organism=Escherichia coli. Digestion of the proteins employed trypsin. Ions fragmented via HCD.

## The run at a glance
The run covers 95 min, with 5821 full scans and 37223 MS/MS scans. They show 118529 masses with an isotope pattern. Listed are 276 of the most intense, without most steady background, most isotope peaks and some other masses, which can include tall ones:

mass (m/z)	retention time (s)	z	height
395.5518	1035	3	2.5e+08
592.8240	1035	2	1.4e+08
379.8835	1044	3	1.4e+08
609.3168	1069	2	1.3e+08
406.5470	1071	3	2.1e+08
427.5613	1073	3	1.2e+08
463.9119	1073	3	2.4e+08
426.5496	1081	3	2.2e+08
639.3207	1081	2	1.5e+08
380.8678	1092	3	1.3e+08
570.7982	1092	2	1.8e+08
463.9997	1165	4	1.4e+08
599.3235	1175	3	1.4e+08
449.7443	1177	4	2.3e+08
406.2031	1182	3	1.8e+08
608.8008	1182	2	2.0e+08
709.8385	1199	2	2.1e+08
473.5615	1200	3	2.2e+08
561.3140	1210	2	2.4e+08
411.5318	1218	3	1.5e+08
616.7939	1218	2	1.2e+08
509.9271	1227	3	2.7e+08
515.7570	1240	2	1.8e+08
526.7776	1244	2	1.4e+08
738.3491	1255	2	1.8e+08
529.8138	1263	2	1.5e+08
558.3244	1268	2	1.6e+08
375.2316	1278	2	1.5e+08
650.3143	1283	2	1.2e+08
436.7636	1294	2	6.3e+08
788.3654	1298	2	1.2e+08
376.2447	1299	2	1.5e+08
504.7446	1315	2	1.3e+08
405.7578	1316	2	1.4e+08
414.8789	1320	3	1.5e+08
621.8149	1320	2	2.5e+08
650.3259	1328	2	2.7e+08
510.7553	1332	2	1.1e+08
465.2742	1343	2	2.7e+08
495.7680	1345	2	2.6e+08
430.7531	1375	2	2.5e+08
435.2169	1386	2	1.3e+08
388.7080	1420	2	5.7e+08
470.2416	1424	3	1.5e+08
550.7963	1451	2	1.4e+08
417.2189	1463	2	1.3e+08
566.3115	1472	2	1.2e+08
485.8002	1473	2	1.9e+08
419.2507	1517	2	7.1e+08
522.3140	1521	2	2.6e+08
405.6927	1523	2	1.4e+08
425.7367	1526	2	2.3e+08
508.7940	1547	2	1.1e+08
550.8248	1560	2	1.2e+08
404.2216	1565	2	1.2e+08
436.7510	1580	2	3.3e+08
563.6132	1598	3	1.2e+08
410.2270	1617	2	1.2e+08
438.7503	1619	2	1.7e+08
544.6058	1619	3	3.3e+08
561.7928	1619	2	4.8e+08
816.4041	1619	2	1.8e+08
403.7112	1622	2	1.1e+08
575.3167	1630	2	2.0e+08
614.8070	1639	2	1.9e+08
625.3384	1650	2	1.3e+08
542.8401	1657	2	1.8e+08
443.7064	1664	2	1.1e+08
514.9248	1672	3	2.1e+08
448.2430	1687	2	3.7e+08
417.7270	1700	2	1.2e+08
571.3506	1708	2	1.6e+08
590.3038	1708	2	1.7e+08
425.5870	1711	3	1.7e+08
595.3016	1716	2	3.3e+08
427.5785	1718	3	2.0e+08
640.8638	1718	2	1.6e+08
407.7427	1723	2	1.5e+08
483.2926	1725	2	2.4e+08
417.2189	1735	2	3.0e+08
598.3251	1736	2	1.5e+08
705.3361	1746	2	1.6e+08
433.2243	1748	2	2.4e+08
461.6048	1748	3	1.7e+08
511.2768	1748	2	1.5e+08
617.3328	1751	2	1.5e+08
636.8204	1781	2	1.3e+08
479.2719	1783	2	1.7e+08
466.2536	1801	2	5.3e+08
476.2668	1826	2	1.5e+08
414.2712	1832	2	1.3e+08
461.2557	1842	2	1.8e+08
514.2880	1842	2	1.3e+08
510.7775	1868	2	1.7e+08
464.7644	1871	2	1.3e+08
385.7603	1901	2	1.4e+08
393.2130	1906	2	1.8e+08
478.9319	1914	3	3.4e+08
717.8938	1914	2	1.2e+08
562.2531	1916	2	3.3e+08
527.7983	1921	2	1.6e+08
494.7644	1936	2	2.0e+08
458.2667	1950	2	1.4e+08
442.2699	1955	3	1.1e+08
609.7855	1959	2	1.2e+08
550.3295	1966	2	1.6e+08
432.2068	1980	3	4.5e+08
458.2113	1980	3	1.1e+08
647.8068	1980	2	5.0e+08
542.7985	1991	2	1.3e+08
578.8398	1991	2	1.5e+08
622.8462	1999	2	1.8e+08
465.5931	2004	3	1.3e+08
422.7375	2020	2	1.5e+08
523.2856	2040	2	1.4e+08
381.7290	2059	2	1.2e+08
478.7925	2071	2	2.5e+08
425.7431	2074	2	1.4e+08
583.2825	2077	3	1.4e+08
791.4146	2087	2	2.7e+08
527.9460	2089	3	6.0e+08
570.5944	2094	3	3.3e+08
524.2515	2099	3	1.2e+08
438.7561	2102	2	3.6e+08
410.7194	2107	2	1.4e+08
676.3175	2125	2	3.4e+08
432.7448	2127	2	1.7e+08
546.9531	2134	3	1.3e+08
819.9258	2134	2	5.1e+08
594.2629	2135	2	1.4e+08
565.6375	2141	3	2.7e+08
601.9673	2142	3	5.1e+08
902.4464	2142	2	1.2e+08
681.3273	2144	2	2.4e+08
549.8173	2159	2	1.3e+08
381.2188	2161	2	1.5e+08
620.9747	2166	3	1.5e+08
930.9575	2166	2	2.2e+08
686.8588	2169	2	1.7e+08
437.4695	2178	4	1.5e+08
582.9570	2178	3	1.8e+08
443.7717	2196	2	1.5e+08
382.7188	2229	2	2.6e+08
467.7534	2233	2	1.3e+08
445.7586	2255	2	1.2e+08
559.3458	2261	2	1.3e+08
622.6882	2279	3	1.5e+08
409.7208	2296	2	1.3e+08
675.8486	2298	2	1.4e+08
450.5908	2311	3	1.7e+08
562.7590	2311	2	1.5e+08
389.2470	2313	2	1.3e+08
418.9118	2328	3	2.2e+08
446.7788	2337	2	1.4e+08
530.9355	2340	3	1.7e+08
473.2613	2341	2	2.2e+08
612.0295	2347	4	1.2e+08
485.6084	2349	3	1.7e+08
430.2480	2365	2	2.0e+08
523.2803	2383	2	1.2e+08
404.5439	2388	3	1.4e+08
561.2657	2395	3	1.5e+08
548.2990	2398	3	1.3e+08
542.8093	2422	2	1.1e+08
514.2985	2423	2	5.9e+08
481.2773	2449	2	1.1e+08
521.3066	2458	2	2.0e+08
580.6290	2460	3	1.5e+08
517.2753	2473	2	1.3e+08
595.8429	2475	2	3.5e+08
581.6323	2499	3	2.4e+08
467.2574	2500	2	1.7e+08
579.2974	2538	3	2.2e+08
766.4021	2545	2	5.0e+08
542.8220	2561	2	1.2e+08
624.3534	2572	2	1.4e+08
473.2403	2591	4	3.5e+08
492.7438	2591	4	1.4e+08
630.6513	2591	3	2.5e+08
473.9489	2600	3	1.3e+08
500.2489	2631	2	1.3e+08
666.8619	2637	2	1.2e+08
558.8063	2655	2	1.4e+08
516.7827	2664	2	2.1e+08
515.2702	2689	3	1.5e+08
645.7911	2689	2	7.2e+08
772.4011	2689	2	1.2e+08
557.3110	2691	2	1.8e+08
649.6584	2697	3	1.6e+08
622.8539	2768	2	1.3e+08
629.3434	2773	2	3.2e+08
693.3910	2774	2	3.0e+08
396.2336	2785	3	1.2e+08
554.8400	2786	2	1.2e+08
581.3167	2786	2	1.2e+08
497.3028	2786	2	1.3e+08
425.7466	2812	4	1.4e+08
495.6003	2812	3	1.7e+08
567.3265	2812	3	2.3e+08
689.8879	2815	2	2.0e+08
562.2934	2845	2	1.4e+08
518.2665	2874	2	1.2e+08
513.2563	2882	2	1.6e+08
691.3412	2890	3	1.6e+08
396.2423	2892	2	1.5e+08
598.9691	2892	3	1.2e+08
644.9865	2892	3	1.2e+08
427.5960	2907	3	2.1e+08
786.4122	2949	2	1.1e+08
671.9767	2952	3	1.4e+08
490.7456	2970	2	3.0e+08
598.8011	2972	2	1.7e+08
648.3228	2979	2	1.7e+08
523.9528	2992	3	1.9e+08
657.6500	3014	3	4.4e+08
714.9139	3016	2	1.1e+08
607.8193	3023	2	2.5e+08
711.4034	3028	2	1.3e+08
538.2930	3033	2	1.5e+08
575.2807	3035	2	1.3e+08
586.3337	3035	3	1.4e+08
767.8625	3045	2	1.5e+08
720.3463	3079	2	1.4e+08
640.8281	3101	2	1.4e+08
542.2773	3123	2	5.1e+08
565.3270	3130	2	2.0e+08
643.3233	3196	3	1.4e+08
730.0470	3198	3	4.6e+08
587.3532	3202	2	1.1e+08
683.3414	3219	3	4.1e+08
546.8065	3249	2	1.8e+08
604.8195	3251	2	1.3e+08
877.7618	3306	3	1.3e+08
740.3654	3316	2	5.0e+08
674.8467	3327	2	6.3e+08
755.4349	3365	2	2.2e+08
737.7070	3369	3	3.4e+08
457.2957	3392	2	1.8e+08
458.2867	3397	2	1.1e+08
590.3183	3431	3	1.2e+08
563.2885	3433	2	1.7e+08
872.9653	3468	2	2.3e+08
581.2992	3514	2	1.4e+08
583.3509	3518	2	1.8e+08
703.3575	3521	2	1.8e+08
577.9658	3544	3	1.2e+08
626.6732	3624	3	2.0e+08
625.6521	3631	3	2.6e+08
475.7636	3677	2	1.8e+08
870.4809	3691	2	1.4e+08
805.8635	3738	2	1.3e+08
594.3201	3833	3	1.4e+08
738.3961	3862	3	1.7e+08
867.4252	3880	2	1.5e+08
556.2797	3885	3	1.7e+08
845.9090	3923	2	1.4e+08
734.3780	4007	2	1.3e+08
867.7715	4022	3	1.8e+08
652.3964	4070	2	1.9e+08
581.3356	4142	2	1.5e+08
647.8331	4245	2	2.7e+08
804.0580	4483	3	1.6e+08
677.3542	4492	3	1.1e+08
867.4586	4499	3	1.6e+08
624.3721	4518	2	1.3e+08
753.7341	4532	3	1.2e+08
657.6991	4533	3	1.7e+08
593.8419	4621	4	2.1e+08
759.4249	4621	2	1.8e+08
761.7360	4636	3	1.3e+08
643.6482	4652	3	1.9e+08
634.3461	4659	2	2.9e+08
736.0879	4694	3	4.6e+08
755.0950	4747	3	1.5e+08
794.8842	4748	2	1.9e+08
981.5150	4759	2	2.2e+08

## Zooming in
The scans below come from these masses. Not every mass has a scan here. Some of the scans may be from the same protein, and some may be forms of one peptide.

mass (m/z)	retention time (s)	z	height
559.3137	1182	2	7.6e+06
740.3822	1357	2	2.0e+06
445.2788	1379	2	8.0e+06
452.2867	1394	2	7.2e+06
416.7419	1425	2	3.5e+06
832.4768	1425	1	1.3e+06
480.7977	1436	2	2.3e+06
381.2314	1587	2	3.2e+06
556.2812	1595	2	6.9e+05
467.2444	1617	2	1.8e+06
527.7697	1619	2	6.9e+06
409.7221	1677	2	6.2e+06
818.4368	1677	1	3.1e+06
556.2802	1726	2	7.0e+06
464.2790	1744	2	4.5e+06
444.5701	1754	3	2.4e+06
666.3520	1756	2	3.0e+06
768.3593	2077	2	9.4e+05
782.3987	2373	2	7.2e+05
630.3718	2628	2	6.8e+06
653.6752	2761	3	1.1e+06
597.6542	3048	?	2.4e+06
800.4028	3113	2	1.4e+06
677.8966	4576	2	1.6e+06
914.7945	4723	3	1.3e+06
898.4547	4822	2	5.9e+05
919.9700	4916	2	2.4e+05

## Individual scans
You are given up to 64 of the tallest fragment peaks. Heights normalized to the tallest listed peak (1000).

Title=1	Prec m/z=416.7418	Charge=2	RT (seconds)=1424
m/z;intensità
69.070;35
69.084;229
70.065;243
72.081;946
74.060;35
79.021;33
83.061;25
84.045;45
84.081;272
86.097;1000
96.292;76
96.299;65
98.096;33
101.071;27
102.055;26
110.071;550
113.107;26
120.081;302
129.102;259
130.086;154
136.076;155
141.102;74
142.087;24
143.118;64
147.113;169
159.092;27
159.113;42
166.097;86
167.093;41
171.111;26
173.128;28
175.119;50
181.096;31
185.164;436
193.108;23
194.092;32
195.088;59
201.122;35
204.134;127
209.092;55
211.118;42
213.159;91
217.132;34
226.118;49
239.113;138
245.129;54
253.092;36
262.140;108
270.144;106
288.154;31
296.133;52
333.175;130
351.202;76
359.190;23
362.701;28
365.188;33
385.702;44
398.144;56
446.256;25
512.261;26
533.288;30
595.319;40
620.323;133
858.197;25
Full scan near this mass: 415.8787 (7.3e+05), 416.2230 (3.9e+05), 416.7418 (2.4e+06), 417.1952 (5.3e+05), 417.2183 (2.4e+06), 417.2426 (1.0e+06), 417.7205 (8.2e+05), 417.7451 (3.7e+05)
Fragment ions: 147.113 -> y1+ +K; 262.140 -> y2+ +D; 333.175 -> y3+ +A; 446.256 -> y4+ +I; 533.288 -> y5+ +S; 620.323 -> y6+ +S; 213.159 -> b2+ +VL; 129.102 -> y1-H2O+; 130.086 -> y1-NH3+; 185.164 -> a2+; 173.128 -> internal-LS-CO; 201.122 -> internal-LS; 270.144 -> internal-LSS-H2O; 288.154 -> internal-LSS; 359.190 -> internal-SSIA; 72.081 -> imm. V; 84.081 -> imm. K-NH3; 86.097 -> imm. L/I
First choice: VLSSIADK
Chance of being right: 0.99
Protein: Pantothenate synthetase (panC, Q8X930)

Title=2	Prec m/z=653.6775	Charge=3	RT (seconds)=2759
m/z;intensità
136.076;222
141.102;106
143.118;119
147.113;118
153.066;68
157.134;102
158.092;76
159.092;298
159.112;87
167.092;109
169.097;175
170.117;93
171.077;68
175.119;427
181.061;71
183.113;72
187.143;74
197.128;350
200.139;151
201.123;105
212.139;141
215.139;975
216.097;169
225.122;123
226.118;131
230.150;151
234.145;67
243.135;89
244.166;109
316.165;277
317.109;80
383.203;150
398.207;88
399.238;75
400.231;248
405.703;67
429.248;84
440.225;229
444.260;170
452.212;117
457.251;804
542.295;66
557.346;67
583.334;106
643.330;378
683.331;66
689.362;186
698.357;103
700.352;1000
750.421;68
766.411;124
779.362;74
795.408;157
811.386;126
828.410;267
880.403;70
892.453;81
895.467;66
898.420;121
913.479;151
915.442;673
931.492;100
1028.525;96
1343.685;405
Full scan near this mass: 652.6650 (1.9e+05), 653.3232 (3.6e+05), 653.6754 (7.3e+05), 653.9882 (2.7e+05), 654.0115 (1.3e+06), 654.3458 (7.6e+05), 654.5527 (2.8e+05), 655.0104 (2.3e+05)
Fragment ions: 175.119 -> y1+ +R; 400.231 -> y3+ +PQ; 457.251 -> y4+ +G; 643.330 -> y5+ +W; 700.352 -> y6+ +G; 828.410 -> y7+ +Q; 915.442 -> y8+ +S; 1028.525 -> y9+ +I; 1343.685 -> y12+ +PAF; 243.135 -> b2+ +EI; 931.492 -> b9+; 158.092 -> y1-NH3+; 383.203 -> y3-NH3+; 440.225 -> y4-NH3+; 683.331 -> y6-NH3+; 811.386 -> y7-NH3+; 898.420 -> y8-NH3+; 225.122 -> b2-H2O+; 766.411 -> b8-H2O+; 913.479 -> b9-H2O+; 215.139 -> a2+; 141.102 -> internal-PA-CO; 169.097 -> internal-PA; 183.113 -> internal-IS-H2O; 201.123 -> internal-IS; 212.139 -> internal-TK-H2O; 216.097 -> internal-SQ; 226.118 -> internal-PQ; 230.150 -> internal-TK; 316.165 -> internal-PAF; 429.248 -> internal-PAFI; 444.260 -> internal-KPAF; 159.092 -> imm. W
First choice: EIGSTKPAFISQGWGPQR
Chance of being right: 0.99
Protein: Dimethyl sulfoxide reductase DmsA (dmsA, P18775)

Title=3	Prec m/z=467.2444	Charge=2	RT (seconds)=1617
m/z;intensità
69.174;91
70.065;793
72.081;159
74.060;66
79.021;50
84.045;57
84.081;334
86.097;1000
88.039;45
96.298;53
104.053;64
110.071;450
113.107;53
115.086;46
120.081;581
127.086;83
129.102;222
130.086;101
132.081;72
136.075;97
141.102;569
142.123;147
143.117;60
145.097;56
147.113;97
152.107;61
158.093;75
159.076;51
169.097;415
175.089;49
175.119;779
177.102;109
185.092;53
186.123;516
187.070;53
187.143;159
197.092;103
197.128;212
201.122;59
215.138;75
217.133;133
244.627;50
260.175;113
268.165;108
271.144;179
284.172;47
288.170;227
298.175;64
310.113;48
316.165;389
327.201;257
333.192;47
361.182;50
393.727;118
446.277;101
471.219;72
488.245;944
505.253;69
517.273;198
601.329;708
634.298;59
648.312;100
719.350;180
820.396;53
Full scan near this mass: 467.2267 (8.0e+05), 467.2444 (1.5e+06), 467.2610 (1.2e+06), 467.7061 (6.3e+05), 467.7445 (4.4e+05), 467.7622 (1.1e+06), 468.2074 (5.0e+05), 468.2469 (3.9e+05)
Fragment ions: 175.119 -> y1+ +R; 361.182 -> y3+ +GE; 517.273 -> y5+ +GV; 648.312 -> y6+ +M; 719.350 -> y7+ +A; 820.396 -> y8+ +T; 215.138 -> b2+ +LT; 158.093 -> y1-NH3+; 197.128 -> b2-H2O+; 268.165 -> b3-H2O+; 187.143 -> a2+; 72.081 -> imm. V; 74.060 -> imm. T; 84.045 -> imm. E-H2O; 86.097 -> imm. L/I; 104.053 -> imm. M
First choice: LTAMGVGER
Chance of being right: 0.99
Protein: Leucine--tRNA ligase (leuS, Q8XBN8)

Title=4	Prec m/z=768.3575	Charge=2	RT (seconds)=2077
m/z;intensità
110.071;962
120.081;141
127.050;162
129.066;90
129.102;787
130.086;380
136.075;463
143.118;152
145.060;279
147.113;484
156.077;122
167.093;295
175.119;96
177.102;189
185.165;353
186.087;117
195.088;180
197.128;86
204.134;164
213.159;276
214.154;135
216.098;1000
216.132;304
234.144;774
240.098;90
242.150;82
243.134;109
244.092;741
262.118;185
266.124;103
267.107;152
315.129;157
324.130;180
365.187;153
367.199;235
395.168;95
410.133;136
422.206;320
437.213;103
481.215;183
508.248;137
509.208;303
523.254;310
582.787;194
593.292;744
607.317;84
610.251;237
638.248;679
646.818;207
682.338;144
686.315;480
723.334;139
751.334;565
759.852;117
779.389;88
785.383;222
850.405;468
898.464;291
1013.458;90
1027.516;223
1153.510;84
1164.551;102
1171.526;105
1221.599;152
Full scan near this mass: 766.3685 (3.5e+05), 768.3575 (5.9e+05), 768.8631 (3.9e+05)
Fragment ions: 147.113 -> y1+ +K; 234.144 -> y2+ +S; 365.187 -> y3+ +M; 422.206 -> y4+ +G; 523.254 -> y5+ +T; 686.315 -> y6+ +Y; 785.383 -> y7+ +V; 898.464 -> y8+ +L; 1027.516 -> y9+ +E; 582.787 -> y10++ +H; 1221.599 -> y11+ +G; 646.818 -> y12++ +A; 682.338 -> y13++ +A; 244.092 -> b2+ +[+57.0215]-DA; 315.129 -> b3+ +A; 509.208 -> b5+ +GH; 638.248 -> b6+ +E; 751.334 -> b7+ +L; 850.405 -> b8+ +V; 1013.458 -> b9+ +Y; 1171.526 -> b11+ +TG; 129.102 -> y1-H2O+; 130.086 -> y1-NH3+; 216.132 -> y2-H2O+; 1153.510 -> b11-H2O+; 145.060 -> a1+; 216.098 -> a2+; 481.215 -> a5+; 759.852 -> precursor-NH3++; 129.066 -> internal-AG; 167.093 -> internal-GH-CO; 185.165 -> internal-LV-CO; 195.088 -> internal-GH; 213.159 -> internal-LV; 243.134 -> internal-EL; 266.124 -> internal-AGH; 267.107 -> internal-HE; 324.130 -> internal-GHE; 395.168 -> internal-AGHE; 437.213 -> internal-GHEL; 110.071 -> imm. H; 136.075 -> imm. Y
First choice: [+57.0215]-DAAGHELVYTGMSK
Chance of being right: 0.85
Protein: Leucine--tRNA ligase (leuS, Q8XBN8)

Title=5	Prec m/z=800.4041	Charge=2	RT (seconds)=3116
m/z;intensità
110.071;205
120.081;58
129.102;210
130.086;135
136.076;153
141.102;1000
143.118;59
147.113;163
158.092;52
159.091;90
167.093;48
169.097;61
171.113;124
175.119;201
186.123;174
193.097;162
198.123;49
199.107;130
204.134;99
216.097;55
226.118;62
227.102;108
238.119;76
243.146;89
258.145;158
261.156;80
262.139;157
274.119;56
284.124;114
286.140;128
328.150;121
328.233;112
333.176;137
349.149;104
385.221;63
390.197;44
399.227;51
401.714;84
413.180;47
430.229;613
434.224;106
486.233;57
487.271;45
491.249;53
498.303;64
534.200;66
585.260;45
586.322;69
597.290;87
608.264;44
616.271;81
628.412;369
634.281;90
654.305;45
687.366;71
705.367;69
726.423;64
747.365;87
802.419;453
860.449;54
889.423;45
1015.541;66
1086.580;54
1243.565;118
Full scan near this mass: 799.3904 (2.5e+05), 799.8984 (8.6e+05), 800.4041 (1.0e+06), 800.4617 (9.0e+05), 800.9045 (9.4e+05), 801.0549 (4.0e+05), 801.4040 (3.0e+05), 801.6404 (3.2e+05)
Fragment ions: 147.113 -> y1+ +K; 262.139 -> y2+ +D; 333.176 -> y3+ +A; 430.229 -> y4+ +P; 586.322 -> y6+ +GV; 687.366 -> y7+ +T; 1015.541 -> y10+ +SQI; 1086.580 -> y11+ +A; 199.107 -> b2+ +TP; 328.150 -> b3+ +E; 585.260 -> b5+ +WA; 129.102 -> y1-H2O+; 130.086 -> y1-NH3+; 171.113 -> a2+; 258.145 -> internal-TGV; 284.124 -> internal-PAD; 413.180 -> internal-PEW; 159.091 -> imm. W
First choice: TPEWASQITGVPADK
Chance of being right: 0.99
Protein: Dimethyl sulfoxide reductase DmsA (dmsA, P18775)

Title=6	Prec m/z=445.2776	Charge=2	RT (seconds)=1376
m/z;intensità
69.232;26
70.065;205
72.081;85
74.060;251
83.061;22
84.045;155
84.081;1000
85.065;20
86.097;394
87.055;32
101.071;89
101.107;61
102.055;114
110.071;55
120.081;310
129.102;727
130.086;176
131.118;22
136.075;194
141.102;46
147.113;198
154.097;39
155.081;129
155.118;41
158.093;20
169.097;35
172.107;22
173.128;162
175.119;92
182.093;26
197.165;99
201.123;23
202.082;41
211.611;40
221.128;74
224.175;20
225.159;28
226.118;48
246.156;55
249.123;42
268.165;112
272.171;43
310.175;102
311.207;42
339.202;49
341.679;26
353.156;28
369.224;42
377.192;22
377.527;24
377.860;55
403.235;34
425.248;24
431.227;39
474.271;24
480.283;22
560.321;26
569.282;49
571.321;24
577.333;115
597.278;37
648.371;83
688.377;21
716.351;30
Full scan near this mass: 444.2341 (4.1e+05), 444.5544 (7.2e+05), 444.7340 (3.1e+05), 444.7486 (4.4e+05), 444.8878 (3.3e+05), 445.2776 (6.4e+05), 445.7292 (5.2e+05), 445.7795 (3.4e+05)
Fragment ions: 147.113 -> y1+ +K; 310.175 -> y2+ +Y; 480.283 -> y4+ +GL; 577.333 -> y5+ +P; 648.371 -> y6+ +A; 129.102 -> y1-H2O+; 130.086 -> y1-NH3+; 224.175 -> b2-H2O+; 225.159 -> b2-NH3+; 101.107 -> a1+; 226.118 -> internal-APG; 268.165 -> internal-PGL; 339.202 -> internal-IAPG; 431.227 -> internal-PGLY; 70.065 -> imm. P; 84.081 -> imm. K-NH3; 86.097 -> imm. L/I; 136.075 -> imm. Y
First choice: KIAPGLYK
Chance of being right: 0.99
Protein: Pantothenate synthetase (panC, Q8X930)

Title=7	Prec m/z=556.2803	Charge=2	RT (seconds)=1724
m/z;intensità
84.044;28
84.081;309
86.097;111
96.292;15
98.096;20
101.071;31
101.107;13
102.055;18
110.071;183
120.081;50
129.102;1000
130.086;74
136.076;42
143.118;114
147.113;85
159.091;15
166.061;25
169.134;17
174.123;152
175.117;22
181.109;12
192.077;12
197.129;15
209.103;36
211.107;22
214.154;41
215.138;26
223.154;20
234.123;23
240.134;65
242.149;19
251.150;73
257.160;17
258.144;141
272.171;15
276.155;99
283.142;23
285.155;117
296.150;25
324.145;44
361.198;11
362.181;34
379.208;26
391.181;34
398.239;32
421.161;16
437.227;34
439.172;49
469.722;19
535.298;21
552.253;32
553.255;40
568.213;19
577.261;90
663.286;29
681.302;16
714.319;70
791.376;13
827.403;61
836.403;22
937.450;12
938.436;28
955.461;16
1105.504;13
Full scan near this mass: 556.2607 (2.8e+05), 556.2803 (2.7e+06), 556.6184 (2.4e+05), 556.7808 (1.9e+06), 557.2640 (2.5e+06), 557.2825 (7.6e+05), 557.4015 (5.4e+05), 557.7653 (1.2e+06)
Fragment ions: 147.113 -> y1+ +K; 276.155 -> y2+ +E; 391.181 -> y3+ +D; 577.261 -> y4+ +W; 714.319 -> y5+ +H; 827.403 -> y6+ +L; 955.461 -> y7+ +Q; 285.155 -> b2+ +[+57.0215]-VQ; 398.239 -> b3+ +L; 535.298 -> b4+ +H; 836.403 -> b6+ +WD; 130.086 -> y1-NH3+; 258.144 -> y2-H2O+; 937.450 -> y7-H2O+; 938.436 -> y7-NH3+; 469.722 -> y7-NH3++; 129.102 -> a1+; 257.160 -> a2+; 214.154 -> internal-QL-CO; 223.154 -> internal-LH-CO; 242.149 -> internal-QL; 251.150 -> internal-LH; 296.150 -> internal-HW-CO; 324.145 -> internal-HW; 379.208 -> internal-QLH; 437.227 -> internal-LHW; 439.172 -> internal-HWD; 552.253 -> internal-LHWD; 568.213 -> internal-HWDE; 84.044 -> imm. E-H2O; 84.081 -> imm. K-NH3; 86.097 -> imm. L/I; 101.071 -> imm. Q; 101.107 -> imm. K; 102.055 -> imm. E; 110.071 -> imm. H; 159.091 -> imm. W
First choice: [+57.0215]-VQLHWDEK
Chance of being right: 0.90
Protein: Leucine--tRNA ligase (leuS, Q8XBN8)

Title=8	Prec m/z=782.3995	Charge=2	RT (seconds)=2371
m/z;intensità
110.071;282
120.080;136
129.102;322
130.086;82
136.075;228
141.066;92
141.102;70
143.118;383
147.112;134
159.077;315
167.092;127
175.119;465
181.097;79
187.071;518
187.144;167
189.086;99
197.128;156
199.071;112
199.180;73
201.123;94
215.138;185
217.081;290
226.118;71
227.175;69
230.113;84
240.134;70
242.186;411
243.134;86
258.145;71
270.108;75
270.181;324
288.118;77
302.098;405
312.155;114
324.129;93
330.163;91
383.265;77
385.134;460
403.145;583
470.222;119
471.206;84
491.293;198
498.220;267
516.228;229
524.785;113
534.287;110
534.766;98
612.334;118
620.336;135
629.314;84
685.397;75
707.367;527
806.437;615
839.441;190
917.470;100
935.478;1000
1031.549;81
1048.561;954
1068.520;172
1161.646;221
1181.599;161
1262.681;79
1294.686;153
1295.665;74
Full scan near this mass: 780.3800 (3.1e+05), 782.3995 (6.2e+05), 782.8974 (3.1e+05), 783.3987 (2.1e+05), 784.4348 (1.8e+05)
Fragment ions: 175.119 -> y1+ +R; 491.293 -> y4+ +TSK; 620.336 -> y5+ +E; 707.367 -> y6+ +S; 806.437 -> y7+ +V; 935.478 -> y8+ +E; 1048.561 -> y9+ +L; 524.785 -> y9++; 1161.646 -> y10+ +L; 187.071 -> b2+ +DA; 302.098 -> b3+ +D; 403.145 -> b4+ +T; 516.228 -> b5+ +L; 629.314 -> b6+ +L; 917.470 -> y8-H2O+; 385.134 -> b4-H2O+; 498.220 -> b5-H2O+; 159.077 -> a2+; 187.144 -> internal-TL-CO; 189.086 -> internal-TS; 197.128 -> internal-TL-H2O; 199.071 -> internal-DT-H2O; 199.180 -> internal-LL-CO; 215.138 -> internal-TL; 217.081 -> internal-DT; 227.175 -> internal-LL; 243.134 -> internal-LE; 270.108 -> internal-ADT-H2O; 288.118 -> internal-ADT; 312.155 -> internal-DTL-H2O; 330.163 -> internal-DTL
First choice: DADTLLEVSETSKR
Chance of being right: 0.99
Protein: Pantothenate synthetase (panC, Q8X930)

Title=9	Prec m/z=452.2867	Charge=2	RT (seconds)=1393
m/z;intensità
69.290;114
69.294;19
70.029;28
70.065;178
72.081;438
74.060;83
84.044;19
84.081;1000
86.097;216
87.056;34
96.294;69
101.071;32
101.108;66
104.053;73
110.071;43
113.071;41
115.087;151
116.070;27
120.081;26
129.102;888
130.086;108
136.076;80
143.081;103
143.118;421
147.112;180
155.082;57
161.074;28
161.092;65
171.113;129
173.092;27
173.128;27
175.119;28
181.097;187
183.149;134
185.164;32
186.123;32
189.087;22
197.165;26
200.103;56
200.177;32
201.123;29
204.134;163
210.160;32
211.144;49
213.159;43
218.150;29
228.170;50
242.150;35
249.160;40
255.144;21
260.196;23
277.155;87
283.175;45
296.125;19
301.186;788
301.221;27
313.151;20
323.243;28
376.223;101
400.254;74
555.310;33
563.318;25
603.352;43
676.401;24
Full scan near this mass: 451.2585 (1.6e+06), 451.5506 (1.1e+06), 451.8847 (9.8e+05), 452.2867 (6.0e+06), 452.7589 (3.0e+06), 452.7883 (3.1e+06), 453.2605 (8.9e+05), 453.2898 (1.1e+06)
Fragment ions: 147.112 -> y1+ +K; 204.134 -> y2+ +G; 301.186 -> y3+ +P; 400.254 -> y4+ +V; 563.318 -> y5+ +Y; 676.401 -> y6+ +I; 228.170 -> b2+ +KV; 129.102 -> y1-H2O+; 130.086 -> y1-NH3+; 186.123 -> y2-H2O+; 283.175 -> y3-H2O+; 210.160 -> b2-H2O+; 211.144 -> b2-NH3+; 323.243 -> b3-H2O+; 101.108 -> a1+; 200.177 -> a2+; 376.223 -> internal-VIY; 70.065 -> imm. P; 72.081 -> imm. V; 84.081 -> imm. K-NH3; 86.097 -> imm. L/I; 136.076 -> imm. Y
First choice: KVIYVPGK
Chance of being right: 0.99
Protein: Leucine--tRNA ligase (leuS, Q8XBN8)

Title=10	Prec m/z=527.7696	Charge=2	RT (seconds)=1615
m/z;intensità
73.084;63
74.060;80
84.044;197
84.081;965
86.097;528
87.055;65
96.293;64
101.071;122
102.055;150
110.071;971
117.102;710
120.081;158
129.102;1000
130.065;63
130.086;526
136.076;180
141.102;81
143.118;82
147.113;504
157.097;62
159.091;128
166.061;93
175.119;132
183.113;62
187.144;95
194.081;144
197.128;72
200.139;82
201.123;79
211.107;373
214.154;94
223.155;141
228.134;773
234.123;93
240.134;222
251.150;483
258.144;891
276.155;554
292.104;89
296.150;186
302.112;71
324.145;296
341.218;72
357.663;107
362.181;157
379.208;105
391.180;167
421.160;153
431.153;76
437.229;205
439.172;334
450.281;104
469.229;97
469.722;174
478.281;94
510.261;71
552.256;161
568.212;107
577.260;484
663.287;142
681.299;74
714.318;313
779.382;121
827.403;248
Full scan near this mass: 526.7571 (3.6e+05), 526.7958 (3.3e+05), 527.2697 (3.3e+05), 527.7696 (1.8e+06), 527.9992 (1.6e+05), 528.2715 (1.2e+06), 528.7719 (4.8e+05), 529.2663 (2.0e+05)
Relative to scan 7, the neutral mass is about 57.02 Da lighter. Shared peaks include scan 7's y1+, y2+, y3+, y4+, y5+ and y6+. Shifted by that mass: that scan's b2+ to 228.134, b3+ to 341.218, b4+ to 478.281, b6+ to 779.382.
Fragment ions: 147.113 -> y1+ +K; 276.155 -> y2+ +E; 391.180 -> y3+ +D; 577.260 -> y4+ +W; 714.318 -> y5+ +H; 357.663 -> y5++; 827.403 -> y6+ +L; 228.134 -> b2+ +VQ; 341.218 -> b3+ +L; 478.281 -> b4+ +H; 779.382 -> b6+ +WD; 129.102 -> y1-H2O+; 130.086 -> y1-NH3+; 258.144 -> y2-H2O+; 469.229 -> y7-H2O++; 469.722 -> y7-NH3++; 211.107 -> b2-NH3+; 200.139 -> a2+; 450.281 -> a4+; 223.155 -> internal-LH-CO; 251.150 -> internal-LH; 296.150 -> internal-HW-CO; 302.112 -> internal-WD; 324.145 -> internal-HW; 379.208 -> internal-QLH; 431.153 -> internal-WDE; 437.229 -> internal-LHW; 439.172 -> internal-HWD; 552.256 -> internal-LHWD; 568.212 -> internal-HWDE; 84.044 -> imm. E-H2O; 84.081 -> imm. K-NH3; 86.097 -> imm. L/I; 101.071 -> imm. Q; 102.055 -> imm. E; 110.071 -> imm. H; 159.091 -> imm. W
First choice: VQLHWDEK
Chance of being right: 0.99
Protein: Leucine--tRNA ligase (leuS, Q8XBN8)

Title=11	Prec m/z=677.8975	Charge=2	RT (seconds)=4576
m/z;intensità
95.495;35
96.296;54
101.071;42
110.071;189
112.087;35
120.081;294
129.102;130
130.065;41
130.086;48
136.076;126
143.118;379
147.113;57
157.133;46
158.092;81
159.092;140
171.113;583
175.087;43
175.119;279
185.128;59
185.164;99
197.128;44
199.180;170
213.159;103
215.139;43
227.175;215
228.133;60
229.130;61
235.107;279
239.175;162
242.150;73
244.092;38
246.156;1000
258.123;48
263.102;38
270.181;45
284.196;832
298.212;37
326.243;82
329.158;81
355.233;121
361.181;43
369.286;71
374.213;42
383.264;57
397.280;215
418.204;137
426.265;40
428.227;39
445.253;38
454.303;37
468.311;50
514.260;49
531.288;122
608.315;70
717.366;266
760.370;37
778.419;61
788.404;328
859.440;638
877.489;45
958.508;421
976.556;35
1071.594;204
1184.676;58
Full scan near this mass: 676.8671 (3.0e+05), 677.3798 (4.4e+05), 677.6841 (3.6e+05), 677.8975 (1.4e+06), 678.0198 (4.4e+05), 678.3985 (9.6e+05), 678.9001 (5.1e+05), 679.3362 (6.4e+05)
Fragment ions: 175.119 -> y1+ +R; 246.156 -> y2+ +A; 361.181 -> y3+ +D; 418.204 -> y4+ +G; 531.288 -> y5+ +L; 717.366 -> y6+ +W; 788.404 -> y7+ +A; 859.440 -> y8+ +A; 958.508 -> y9+ +V; 1071.594 -> y10+ +L; 1184.676 -> y11+ +I; 171.113 -> b2+ +AV; 284.196 -> b3+ +I; 397.280 -> b4+ +L; 158.092 -> y1-NH3+; 229.130 -> y2-NH3+; 514.260 -> y5-NH3+; 143.118 -> a2+; 369.286 -> a4+; 185.164 -> internal-VI-CO; 199.180 -> internal-IL-CO; 213.159 -> internal-VI; 227.175 -> internal-IL; 242.150 -> internal-VAA; 244.092 -> internal-GDA; 258.123 -> internal-AW; 326.243 -> internal-VIL; 329.158 -> internal-AAW; 355.233 -> internal-LVAA; 428.227 -> internal-VAAW; 112.087 -> imm. R-NH3; 159.092 -> imm. W
First choice: AVILVAAWLGDAR
Chance of being right: 0.99
Protein: Pantothenate synthetase (panC, Q8X930)
Likely co-fragmented peptide: DFNEALVHQVVVAYAAGAR, 3+, precursor 677.35. Ions: 263.102 -> b2+; 374.213 -> y4+; 445.253 -> y5+; 608.315 -> y6+; 778.419 -> y8+; 877.489 -> y9+; 976.556 -> y10+

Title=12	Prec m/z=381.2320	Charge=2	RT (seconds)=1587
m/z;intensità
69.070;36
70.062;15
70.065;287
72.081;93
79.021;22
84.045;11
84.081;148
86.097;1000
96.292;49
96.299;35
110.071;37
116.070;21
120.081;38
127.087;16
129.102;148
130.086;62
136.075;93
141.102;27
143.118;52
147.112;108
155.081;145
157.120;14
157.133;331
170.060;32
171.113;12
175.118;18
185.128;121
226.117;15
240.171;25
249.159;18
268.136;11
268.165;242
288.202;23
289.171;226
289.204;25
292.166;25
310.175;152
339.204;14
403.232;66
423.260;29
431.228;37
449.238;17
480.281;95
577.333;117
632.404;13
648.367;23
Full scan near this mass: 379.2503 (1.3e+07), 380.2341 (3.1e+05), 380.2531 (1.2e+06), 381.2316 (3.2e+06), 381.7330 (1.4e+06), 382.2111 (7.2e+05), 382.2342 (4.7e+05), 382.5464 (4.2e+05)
Against scan 6, this peptide measures about 128.09 Da lighter. The peaks in common include that scan's y1+, y2+, y4+, y5+ and y6+.
Fragment ions: 147.112 -> y1+ +K; 310.175 -> y2+ +Y; 423.260 -> y3+ +L; 480.281 -> y4+ +G; 577.333 -> y5+ +P; 289.171 -> y5++; 648.367 -> y6+ +A; 185.128 -> b2+ +IA; 339.204 -> b4+ +PG; 129.102 -> y1-H2O+; 130.086 -> y1-NH3+; 292.166 -> y2-H2O+; 157.133 -> a2+; 127.087 -> internal-PG-CO; 143.118 -> internal-GL-CO; 155.081 -> internal-PG; 171.113 -> internal-GL; 226.117 -> internal-APG; 268.165 -> internal-PGL; 431.228 -> internal-PGLY; 70.065 -> imm. P; 84.081 -> imm. K-NH3; 86.097 -> imm. L/I; 136.075 -> imm. Y
First choice: IAPGLYK
Chance of being right: 0.99
Protein: Pantothenate synthetase (panC, Q8X930)

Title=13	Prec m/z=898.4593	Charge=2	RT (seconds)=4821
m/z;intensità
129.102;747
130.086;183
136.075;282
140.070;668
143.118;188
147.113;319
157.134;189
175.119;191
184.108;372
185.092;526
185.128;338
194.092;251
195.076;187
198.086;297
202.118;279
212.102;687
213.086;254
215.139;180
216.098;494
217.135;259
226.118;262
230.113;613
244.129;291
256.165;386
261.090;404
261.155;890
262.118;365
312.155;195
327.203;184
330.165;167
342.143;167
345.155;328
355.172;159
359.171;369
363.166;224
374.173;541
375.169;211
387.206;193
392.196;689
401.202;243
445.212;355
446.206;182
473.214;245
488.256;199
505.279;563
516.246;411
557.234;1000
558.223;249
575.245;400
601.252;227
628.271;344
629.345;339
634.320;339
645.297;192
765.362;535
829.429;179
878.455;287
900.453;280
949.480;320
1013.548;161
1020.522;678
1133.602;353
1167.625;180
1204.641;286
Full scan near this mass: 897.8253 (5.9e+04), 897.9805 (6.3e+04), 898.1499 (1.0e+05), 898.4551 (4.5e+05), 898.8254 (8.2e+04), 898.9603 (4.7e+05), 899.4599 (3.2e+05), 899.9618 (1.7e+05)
Fragment ions: 147.113 -> y1+ +K; 261.155 -> y2+ +N; 392.196 -> y3+ +M; 505.279 -> y4+ +L; 634.320 -> y5+ +E; 765.362 -> y6+ +M; 949.480 -> y8+ +AI; 1020.522 -> y9+ +A; 1133.602 -> y10+ +I; 1204.641 -> y11+ +A; 230.113 -> b2+ +QT; 129.102 -> y1-H2O+; 130.086 -> y1-NH3+; 244.129 -> y2-NH3+; 375.169 -> y3-NH3+; 488.256 -> y4-NH3+; 212.102 -> b2-H2O+; 213.086 -> b2-NH3+; 359.171 -> b3-H2O+; 473.214 -> b4-H2O+; 575.245 -> b5-NH3+; 645.297 -> b6-H2O+; 900.453 -> b9-H2O+; 1013.548 -> b10-H2O+; 202.118 -> a2+; 157.134 -> internal-AI-CO; 185.128 -> internal-AI; 198.086 -> internal-NT-H2O; 216.098 -> internal-NT; 256.165 -> internal-AIA; 261.090 -> internal-ME; 262.118 -> internal-FN; 327.203 -> internal-AIAA; 345.155 -> internal-TFN-H2O; 363.166 -> internal-TFN; 374.173 -> internal-IME; 387.206 -> internal-AAIM; 445.212 -> internal-AIME
First choice: QTFNTAIAAIMELMNK
Chance of being right: 0.99
Protein: Leucine--tRNA ligase (leuS, Q8XBN8)

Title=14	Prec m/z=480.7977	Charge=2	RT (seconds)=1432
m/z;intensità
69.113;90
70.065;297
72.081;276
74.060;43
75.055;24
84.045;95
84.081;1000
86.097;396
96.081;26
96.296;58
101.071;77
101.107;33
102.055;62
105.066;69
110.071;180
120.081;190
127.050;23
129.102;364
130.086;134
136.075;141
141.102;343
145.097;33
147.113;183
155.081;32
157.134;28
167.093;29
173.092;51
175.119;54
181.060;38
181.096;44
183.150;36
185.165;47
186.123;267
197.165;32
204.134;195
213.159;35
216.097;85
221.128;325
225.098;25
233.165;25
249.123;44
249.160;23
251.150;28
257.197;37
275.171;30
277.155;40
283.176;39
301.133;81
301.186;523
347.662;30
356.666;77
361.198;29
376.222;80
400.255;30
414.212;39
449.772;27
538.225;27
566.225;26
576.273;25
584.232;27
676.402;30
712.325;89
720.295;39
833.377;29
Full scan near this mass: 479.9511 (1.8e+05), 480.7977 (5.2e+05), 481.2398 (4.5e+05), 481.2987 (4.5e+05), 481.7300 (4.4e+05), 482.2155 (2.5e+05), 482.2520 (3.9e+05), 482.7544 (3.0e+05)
Relative to scan 9, the neutral mass is about 57.02 Da heavier. The peaks in common include scan 9's y1+, y2+, y3+, y4+ and y6+.
Fragment ions: 147.113 -> y1+ +K; 204.134 -> y2+ +G; 301.186 -> y3+ +P; 400.255 -> y4+ +V; 676.402 -> y6+ +IY; 186.123 -> b1+ +[+57.0215]-K; 129.102 -> y1-H2O+; 130.086 -> y1-NH3+; 283.176 -> y3-H2O+; 257.197 -> a2+; 376.222 -> internal-VIY; 70.065 -> imm. P; 72.081 -> imm. V; 84.081 -> imm. K-NH3; 86.097 -> imm. L/I; 101.107 -> imm. K; 136.075 -> imm. Y
First choice: [+57.0215]-KVIYVPGK
Chance of being right: 0.80
Other contenders: K[+57.0215]VIYVPGK (0.05)
Protein: Leucine--tRNA ligase (leuS, Q8XBN8)

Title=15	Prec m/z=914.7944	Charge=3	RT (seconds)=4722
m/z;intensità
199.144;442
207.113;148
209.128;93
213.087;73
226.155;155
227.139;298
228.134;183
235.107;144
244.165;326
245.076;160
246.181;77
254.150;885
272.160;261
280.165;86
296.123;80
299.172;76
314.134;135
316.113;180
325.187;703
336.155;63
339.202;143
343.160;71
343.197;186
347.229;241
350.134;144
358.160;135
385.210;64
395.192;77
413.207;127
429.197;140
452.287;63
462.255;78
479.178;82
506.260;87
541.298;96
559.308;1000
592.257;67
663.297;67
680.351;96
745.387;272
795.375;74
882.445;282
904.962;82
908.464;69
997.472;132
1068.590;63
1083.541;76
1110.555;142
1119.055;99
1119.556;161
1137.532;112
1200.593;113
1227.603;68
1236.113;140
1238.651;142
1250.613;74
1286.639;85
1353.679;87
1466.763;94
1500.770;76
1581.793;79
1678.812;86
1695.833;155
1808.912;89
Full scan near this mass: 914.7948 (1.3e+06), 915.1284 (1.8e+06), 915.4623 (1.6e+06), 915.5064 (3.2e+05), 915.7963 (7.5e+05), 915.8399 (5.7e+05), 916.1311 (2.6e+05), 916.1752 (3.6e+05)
Fragment ions: 246.181 -> y2+ +VK; 347.229 -> y3+ +T; 462.255 -> y4+ +D; 559.308 -> y5+ +P; 745.387 -> y6+ +W; 882.445 -> y7+ +H; 997.472 -> y8+ +D; 1110.555 -> y9+ +L; 1238.651 -> y10+ +K; 1353.679 -> y11+ +D; 1466.763 -> y12+ +L; 1581.793 -> y13+ +D; 1695.833 -> y14+ +N; 1808.912 -> y15+ +L; 904.962 -> y15++; 1083.541 -> y18++ +DEL; 1119.055 -> y19++ +A; 1200.593 -> y20++ +Y; 1236.113 -> y21++ +A; 1286.639 -> y22++ +T; 272.160 -> b2+ +[+57.0215]-IT; 343.197 -> b3+ +A; 506.260 -> b4+ +Y; 541.298 -> y5-H2O+; 1678.812 -> y14-NH3+; 1227.603 -> y21-NH3++; 254.150 -> b2-H2O+; 325.187 -> b3-H2O+; 244.165 -> a2+; 207.113 -> internal-AY-CO; 213.087 -> internal-PD; 228.134 -> internal-LN; 235.107 -> internal-AY; 245.076 -> internal-DE; 296.123 -> internal-PDT-H2O; 314.134 -> internal-PDT; 316.113 -> internal-ADE; 336.155 -> internal-TAY; 343.160 -> internal-LND; 350.134 -> internal-YAD; 358.160 -> internal-DEL; 429.197 -> internal-ADEL; 479.178 -> internal-YADE; 1119.556 -> y19++ M+1
First choice: [+57.0215]-ITAYADELLNDLDKLDHWPDTVK
Chance of being right: 0.85
Protein: Leucine--tRNA ligase (leuS, Q8XBN8)

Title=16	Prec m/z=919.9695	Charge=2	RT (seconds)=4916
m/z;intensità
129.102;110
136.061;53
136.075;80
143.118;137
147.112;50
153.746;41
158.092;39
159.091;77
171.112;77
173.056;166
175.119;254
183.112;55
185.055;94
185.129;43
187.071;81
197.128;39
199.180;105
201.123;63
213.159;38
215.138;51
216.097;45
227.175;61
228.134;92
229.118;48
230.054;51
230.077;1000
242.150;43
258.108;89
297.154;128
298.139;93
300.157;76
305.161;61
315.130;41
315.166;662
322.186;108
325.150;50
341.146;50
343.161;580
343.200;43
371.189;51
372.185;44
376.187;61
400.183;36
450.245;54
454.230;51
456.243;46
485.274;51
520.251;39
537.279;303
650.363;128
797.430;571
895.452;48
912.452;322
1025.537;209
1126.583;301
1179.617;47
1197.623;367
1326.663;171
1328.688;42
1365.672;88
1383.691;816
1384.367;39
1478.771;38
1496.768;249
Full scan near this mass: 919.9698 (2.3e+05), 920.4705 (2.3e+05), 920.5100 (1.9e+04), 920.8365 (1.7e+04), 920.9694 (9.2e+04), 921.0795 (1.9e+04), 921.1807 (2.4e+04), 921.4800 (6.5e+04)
Fragment ions: 175.119 -> y1+ +R; 322.186 -> y2+ +F; 450.245 -> y3+ +Q; 537.279 -> y4+ +S; 650.363 -> y5+ +I; 797.430 -> y6+ +F; 912.452 -> y7+ +D; 1025.537 -> y8+ +L; 1126.583 -> y9+ +T; 1197.623 -> y10+ +A; 1326.663 -> y11+ +E; 1383.691 -> y12+ +G; 1496.768 -> y13+ +I; 173.056 -> b2+ +DG; 230.077 -> b3+ +G; 343.161 -> b4+ +I; 456.243 -> b5+ +I; 158.092 -> y1-NH3+; 305.161 -> y2-NH3+; 520.251 -> y4-NH3+; 1179.617 -> y10-H2O+; 1365.672 -> y12-H2O+; 1478.771 -> y13-H2O+; 325.150 -> b4-H2O+; 315.166 -> a4+; 143.118 -> internal-GI-CO; 171.112 -> internal-GI; 183.112 -> internal-IS-H2O; 187.071 -> internal-GE; 197.128 -> internal-TL-H2O; 199.180 -> internal-II-CO; 201.123 -> internal-IS; 215.138 -> internal-TL; 216.097 -> internal-SQ; 227.175 -> internal-II; 228.134 -> internal-GGI; 229.118 -> internal-LD; 258.108 -> internal-GEA; 300.157 -> internal-IGE; 371.189 -> internal-IGEA; 376.187 -> internal-LDF
First choice: DGGIIGEATLDFISQFR
Chance of being right: 0.99
Protein: Glycerol-3-phosphate regulon repressor (glpR, P0ACL0)

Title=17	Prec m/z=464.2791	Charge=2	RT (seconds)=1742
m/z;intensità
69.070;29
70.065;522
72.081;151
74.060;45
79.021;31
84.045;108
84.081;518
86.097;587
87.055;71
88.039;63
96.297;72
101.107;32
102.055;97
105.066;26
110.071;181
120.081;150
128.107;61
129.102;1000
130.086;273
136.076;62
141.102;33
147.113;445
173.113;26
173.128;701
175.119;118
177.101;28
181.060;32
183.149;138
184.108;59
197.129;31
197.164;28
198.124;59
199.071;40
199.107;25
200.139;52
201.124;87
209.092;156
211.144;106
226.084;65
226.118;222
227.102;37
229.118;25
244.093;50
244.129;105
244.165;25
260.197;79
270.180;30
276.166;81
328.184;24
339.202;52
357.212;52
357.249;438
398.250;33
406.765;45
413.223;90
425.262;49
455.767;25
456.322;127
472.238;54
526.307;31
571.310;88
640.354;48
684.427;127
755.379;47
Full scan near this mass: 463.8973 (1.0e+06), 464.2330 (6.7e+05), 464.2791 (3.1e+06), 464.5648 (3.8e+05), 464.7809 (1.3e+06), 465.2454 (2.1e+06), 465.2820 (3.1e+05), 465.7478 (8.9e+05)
Fragment ions: 147.113 -> y1+ +K; 260.197 -> y2+ +I; 357.249 -> y3+ +P; 456.322 -> y4+ +V; 684.427 -> y6+ +LD; 406.765 -> y7++ +K; 244.129 -> b2+ +DK; 357.212 -> b3+ +L; 472.238 -> b4+ +D; 571.310 -> b5+ +V; 129.102 -> y1-H2O+; 130.086 -> y1-NH3+; 398.250 -> y7-NH3++; 226.118 -> b2-H2O+; 227.102 -> b2-NH3+; 339.202 -> b3-H2O+; 88.039 -> a1+; 455.767 -> precursor-NH3++; 183.149 -> internal-PI-CO; 197.129 -> internal-VP; 201.124 -> internal-LD-CO; 211.144 -> internal-PI; 229.118 -> internal-LD; 328.184 -> internal-LDV; 70.065 -> imm. P; 72.081 -> imm. V; 84.081 -> imm. K-NH3; 86.097 -> imm. L/I; 101.107 -> imm. K
First choice: DKLDVPIK
Chance of being right: 0.99
Protein: Dimethyl sulfoxide reductase DmsA (dmsA, P18775) (or a close relative)

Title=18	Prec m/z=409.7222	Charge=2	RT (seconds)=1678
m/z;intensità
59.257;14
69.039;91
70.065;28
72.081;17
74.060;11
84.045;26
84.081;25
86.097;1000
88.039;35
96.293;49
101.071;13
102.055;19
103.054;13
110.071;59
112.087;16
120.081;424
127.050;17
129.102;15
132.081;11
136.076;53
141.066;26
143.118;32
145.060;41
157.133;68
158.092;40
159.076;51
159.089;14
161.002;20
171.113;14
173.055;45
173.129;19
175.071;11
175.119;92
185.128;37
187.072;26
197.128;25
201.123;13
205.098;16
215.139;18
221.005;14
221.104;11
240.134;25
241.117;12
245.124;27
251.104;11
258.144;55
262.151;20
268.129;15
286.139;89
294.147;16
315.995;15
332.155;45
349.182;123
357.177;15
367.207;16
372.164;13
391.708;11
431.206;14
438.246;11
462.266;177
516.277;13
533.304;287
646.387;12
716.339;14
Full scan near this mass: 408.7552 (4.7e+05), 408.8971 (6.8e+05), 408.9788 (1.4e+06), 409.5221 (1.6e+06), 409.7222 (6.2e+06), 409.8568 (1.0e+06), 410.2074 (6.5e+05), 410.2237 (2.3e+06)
Fragment ions: 175.119 -> y1+ +R; 262.151 -> y2+ +S; 349.182 -> y3+ +S; 462.266 -> y4+ +L; 533.304 -> y5+ +A; 646.387 -> y6+ +L; 173.055 -> b2+ +DG; 286.139 -> b3+ +L; 357.177 -> b4+ +A; 158.092 -> y1-NH3+; 245.124 -> y2-NH3+; 332.155 -> y3-NH3+; 516.277 -> y5-NH3+; 268.129 -> b3-H2O+; 88.039 -> a1+; 145.060 -> a2+; 258.144 -> a3+; 143.118 -> internal-GL-CO; 157.133 -> internal-LA-CO; 171.113 -> internal-GL; 173.129 -> internal-LS-CO; 175.071 -> internal-SS; 185.128 -> internal-LA; 201.123 -> internal-LS; 86.097 -> imm. L/I; 112.087 -> imm. R-NH3
First choice: DGLALSSR
Chance of being right: 0.99
Protein: Pantothenate synthetase (panC, Q8X930)

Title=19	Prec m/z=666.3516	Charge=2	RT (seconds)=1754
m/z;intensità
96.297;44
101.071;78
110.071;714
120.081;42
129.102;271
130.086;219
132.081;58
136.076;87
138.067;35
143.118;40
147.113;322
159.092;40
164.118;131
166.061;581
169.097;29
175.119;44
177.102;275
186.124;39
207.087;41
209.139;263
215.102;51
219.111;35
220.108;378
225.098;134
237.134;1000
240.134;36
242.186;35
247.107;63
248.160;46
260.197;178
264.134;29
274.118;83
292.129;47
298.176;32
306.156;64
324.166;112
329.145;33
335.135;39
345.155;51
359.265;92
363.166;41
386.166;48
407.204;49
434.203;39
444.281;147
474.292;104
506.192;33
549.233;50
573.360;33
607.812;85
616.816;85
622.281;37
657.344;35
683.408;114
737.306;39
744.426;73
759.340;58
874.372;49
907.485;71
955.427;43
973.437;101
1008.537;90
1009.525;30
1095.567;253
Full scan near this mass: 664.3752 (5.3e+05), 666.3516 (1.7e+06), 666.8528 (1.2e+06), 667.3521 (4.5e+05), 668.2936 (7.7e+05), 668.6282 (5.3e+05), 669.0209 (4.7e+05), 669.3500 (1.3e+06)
Fragment ions: 147.113 -> y1+ +K; 260.197 -> y2+ +L; 359.265 -> y3+ +V; 474.292 -> y4+ +D; 573.360 -> y5+ +V; 744.426 -> y7+ +GN; 907.485 -> y8+ +Y; 1008.537 -> y9+ +T; 1095.567 -> y10+ +S; 616.816 -> y11++ +H; 237.134 -> b2+ +VH; 324.166 -> b3+ +S; 759.340 -> b7+; 973.437 -> b9+ +VD; 129.102 -> y1-H2O+; 130.086 -> y1-NH3+; 242.186 -> y2-H2O+; 607.812 -> y11-H2O++; 306.156 -> b3-H2O+; 407.204 -> b4-H2O+; 955.427 -> b9-H2O+; 209.139 -> a2+; 657.344 -> precursor-H2O++; 207.087 -> internal-HS-H2O; 215.102 -> internal-VD; 225.098 -> internal-HS; 329.145 -> internal-NVD; 335.135 -> internal-YGN; 386.166 -> internal-GNVD; 434.203 -> internal-YGNV; 110.071 -> imm. H; 136.076 -> imm. Y
First choice: VHSTYGNVDVLK
Chance of being right: 0.99
Protein: Dimethyl sulfoxide reductase DmsA (dmsA, P18775)

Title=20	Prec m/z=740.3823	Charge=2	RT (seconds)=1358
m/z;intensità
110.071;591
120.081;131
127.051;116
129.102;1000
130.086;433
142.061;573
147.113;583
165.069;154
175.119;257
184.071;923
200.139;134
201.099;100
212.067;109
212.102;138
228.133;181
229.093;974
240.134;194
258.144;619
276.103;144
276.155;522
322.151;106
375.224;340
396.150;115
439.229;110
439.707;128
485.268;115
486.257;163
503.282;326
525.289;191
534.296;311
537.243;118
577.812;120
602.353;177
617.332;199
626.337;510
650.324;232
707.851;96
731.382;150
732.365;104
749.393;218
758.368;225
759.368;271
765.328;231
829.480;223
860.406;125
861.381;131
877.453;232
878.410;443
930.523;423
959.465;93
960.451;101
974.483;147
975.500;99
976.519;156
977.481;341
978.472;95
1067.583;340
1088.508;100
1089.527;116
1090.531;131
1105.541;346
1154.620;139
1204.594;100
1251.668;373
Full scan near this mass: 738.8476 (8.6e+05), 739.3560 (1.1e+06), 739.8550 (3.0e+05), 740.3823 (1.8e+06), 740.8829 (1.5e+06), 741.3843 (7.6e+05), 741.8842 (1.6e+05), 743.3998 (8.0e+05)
Fragment ions: 147.113 -> y1+ +K; 276.155 -> y2+ +E; 375.224 -> y3+ +V; 503.282 -> y4+ +Q; 602.353 -> y5+ +V; 829.480 -> y7+ +NL; 930.523 -> y8+ +T; 1067.583 -> y9+ +H; 534.296 -> y9++; 1154.620 -> y10+ +S; 577.812 -> y10++; 1251.668 -> y11+ +P; 626.337 -> y11++; 229.093 -> b2+ +[+57.0215]-GN; 765.328 -> b7+; 878.410 -> b8+ +L; 439.707 -> b8++; 977.481 -> b9+ +V; 1105.541 -> b10+ +Q; 129.102 -> y1-H2O+; 130.086 -> y1-NH3+; 258.144 -> y2-H2O+; 485.268 -> y4-H2O+; 486.257 -> y4-NH3+; 525.289 -> y9-H2O++; 617.332 -> y11-H2O++; 212.067 -> b2-NH3+; 396.150 -> b4-NH3+; 860.406 -> b8-H2O+; 861.381 -> b8-NH3+; 959.465 -> b9-H2O+; 960.451 -> b9-NH3+; 1088.508 -> b10-NH3+; 201.099 -> a2+; 731.382 -> precursor-H2O++; 200.139 -> internal-NL-CO; 212.102 -> internal-NP; 228.133 -> internal-NL; 322.151 -> internal-PSH; 537.243 -> internal-PSHTN; 650.324 -> internal-PSHTNL; 110.071 -> imm. H
First choice: [+57.0215]-GNPSHTNLVQVEK
Chance of being right: 0.55
Protein: Dimethyl sulfoxide reductase DmsA (dmsA, P18775), if the peptide is right

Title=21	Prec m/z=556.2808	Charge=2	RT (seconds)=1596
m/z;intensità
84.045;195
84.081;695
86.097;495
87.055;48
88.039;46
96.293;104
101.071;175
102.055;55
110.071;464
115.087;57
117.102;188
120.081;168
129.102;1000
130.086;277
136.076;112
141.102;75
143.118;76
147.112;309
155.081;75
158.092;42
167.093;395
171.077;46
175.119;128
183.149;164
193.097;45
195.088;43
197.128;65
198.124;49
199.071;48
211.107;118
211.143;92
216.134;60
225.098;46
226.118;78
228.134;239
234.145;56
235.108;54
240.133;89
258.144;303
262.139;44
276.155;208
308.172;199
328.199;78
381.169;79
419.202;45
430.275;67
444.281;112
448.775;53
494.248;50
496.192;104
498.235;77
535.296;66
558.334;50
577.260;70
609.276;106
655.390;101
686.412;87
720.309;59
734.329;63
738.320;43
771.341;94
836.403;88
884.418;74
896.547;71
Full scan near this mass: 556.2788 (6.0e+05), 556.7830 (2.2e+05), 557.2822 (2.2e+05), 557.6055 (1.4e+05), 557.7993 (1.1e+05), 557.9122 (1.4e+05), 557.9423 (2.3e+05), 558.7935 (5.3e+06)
Same precursor as scan 7, but 2 min earlier. A modification may sit on another residue here, which would move the fragments between the two sites. Recurring here: scan 7's b4+, b6+, y1+, y2+ and y4+.
Fragment ions: 147.112 -> y1+ +K; 276.155 -> y2+ +E; 577.260 -> y4+ +WD; 771.341 -> y5+ +H[+57.0215]; 884.418 -> y6+ +L; 228.134 -> b2+ +VQ; 535.296 -> b4+ +LH[+57.0215]; 836.403 -> b6+ +WD; 129.102 -> y1-H2O+; 130.086 -> y1-NH3+; 258.144 -> y2-H2O+; 498.235 -> y7-NH3++; 211.107 -> b2-NH3+; 494.248 -> internal-LH[+57.0215]W; 496.192 -> internal-H[+57.0215]WD; 609.276 -> internal-LH[+57.0215]WD; 84.045 -> imm. E-H2O; 84.081 -> imm. K-NH3; 86.097 -> imm. L/I; 88.039 -> imm. D; 101.071 -> imm. Q; 102.055 -> imm. E; 110.071 -> imm. H
First choice: VQLH[+57.0215]WDEK
Chance of being right: 0.90
Protein: Leucine--tRNA ligase (leuS, Q8XBN8)

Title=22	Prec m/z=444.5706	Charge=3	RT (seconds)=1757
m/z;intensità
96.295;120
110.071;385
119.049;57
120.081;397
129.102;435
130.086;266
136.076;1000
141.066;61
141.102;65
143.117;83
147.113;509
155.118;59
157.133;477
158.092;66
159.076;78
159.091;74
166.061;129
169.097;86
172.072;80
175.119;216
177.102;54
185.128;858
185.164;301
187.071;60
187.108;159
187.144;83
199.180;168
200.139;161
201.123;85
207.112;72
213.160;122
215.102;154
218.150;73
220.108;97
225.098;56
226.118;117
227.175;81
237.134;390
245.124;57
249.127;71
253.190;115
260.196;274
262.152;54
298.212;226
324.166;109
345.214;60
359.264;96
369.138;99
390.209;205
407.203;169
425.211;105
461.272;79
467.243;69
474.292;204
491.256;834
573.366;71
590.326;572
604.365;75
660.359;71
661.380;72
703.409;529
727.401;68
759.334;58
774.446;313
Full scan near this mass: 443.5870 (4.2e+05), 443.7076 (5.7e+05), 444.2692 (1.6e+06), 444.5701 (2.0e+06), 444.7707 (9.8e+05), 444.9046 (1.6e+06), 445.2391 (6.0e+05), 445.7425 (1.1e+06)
Same neutral mass as scan 19, in a different charge state and at about the same time. Shared peaks include scan 19's b2+, b3+, b7+, y1+, y2+, y3+ and y4+.
Fragment ions: 147.113 -> y1+ +K; 260.196 -> y2+ +L; 359.264 -> y3+ +V; 474.292 -> y4+ +D; 237.134 -> b2+ +VH; 324.166 -> b3+ +S; 425.211 -> b4+ +T; 759.334 -> b7+ +YGN; 129.102 -> y1-H2O+; 130.086 -> y1-NH3+; 727.401 -> y7-NH3+; 407.203 -> b4-H2O+; 110.071 -> imm. H; 136.076 -> imm. Y
First choice: VHSTYGNVDVLK
Chance of being right: 0.99
Protein: Dimethyl sulfoxide reductase DmsA (dmsA, P18775)
Likely co-fragmented peptide: IALVTGASR, 2+, precursor 444.27. Ions: 175.119 -> y1+; 185.128 -> b2+; 262.152 -> y2+; 298.212 -> b3+; 390.209 -> y4+; 491.256 -> y5+; 590.326 -> y6+; 703.409 -> y7+; 774.446 -> y8+

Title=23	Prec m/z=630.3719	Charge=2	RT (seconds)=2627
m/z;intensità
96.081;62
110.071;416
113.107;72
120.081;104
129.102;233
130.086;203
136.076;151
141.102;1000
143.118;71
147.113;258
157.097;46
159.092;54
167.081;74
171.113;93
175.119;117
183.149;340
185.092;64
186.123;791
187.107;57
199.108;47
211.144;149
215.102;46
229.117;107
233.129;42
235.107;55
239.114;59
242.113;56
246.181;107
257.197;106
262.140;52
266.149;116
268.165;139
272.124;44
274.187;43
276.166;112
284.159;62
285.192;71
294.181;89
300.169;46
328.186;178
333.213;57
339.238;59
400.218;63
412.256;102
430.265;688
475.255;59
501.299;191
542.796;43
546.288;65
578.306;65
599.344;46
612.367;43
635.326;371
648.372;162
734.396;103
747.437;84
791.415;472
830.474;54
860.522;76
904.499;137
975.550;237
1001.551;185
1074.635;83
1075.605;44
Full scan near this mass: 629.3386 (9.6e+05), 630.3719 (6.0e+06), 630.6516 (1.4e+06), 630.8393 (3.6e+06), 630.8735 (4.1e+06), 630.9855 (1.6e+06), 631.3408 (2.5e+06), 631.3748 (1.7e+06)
Fragment ions: 147.113 -> y1+ +K; 246.181 -> y2+ +V; 333.213 -> y3+ +S; 430.265 -> y4+ +P; 501.299 -> y5+ +A; 648.372 -> y6+ +F; 747.437 -> y7+ +V; 860.522 -> y8+ +L; 975.550 -> y9+ +D; 186.123 -> b1+ +[+57.0215]-K; 285.192 -> b2+ +V; 400.218 -> b3+ +D; 612.367 -> b5+ +LV; 830.474 -> b7+ +FA; 129.102 -> y1-H2O+; 130.086 -> y1-NH3+; 412.256 -> y4-H2O+; 268.165 -> b2-NH3+; 257.197 -> a2+; 266.149 -> internal-PSV-H2O; 284.159 -> internal-PSV; 328.186 -> internal-VDL; 475.255 -> internal-DLVF; 120.081 -> imm. F
First choice: [+57.0215]-KVDLVFAPSVK
Chance of being right: 0.75
Other contenders: K[+57.0215]VDLVFAPSVK (0.15)
Protein: Pantothenate synthetase (panC, Q8X930)

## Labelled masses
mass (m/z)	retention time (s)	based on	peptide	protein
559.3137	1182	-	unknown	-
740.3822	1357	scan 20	[+57.0215]-GNPSHTNLVQVEK (uncertain)	dmsA, if the peptide is right
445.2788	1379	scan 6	KIAPGLYK	panC
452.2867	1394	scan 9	KVIYVPGK	leuS
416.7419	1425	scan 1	VLSSIADK	panC
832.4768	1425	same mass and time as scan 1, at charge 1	VLSSIADK	panC
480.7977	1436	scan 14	[+57.0215]-KVIYVPGK (site uncertain)	leuS
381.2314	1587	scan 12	IAPGLYK	panC
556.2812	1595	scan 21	VQLH[+57.0215]WDEK	leuS
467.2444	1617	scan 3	LTAMGVGER	leuS
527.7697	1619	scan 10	VQLHWDEK	leuS
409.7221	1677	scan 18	DGLALSSR	panC
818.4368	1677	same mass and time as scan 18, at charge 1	DGLALSSR	panC
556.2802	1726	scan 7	[+57.0215]-VQLHWDEK	leuS
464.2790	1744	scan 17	DKLDVPIK	dmsA (or a close relative)
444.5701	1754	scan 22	VHSTYGNVDVLK	dmsA
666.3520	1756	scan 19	VHSTYGNVDVLK	dmsA
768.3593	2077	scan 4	[+57.0215]-DAAGHELVYTGMSK	leuS
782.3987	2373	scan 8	DADTLLEVSETSKR	panC
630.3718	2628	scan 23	[+57.0215]-KVDLVFAPSVK (site uncertain)	panC
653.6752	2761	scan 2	EIGSTKPAFISQGWGPQR	dmsA
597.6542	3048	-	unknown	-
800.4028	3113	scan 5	TPEWASQITGVPADK	dmsA
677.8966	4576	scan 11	AVILVAAWLGDAR	panC
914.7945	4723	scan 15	[+57.0215]-ITAYADELLNDLDKLDHWPDTVK	leuS
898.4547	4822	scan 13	QTFNTAIAAIMELMNK	leuS
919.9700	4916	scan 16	DGGIIGEATLDFISQFR	glpR

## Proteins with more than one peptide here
- Scans 1, 6, 8, 11, 12, 18 and 23: 7 peptides of Pantothenate synthetase (panC, Q8X930). These scans cover residues 86-96, 182-189, 199-214 and 247-273 of its 283 residues.
- Scans 2, 5, 17, 19 and 22: 4 peptides of Dimethyl sulfoxide reductase DmsA (dmsA, P18775). These scans cover residues 352-366, 373-390, 469-476 and 706-717 of its 814 residues. 1 of the peptides could also come from a close relative. Scan 20 may belong here too.
- Scans 3, 4, 7, 9, 10, 13, 14, 15 and 21: 6 peptides of Leucine--tRNA ligase (leuS, Q8XBN8). These scans cover residues 14-21, 195-217, 403-411, 606-619, 720-735 and 846-853 of its 860 residues.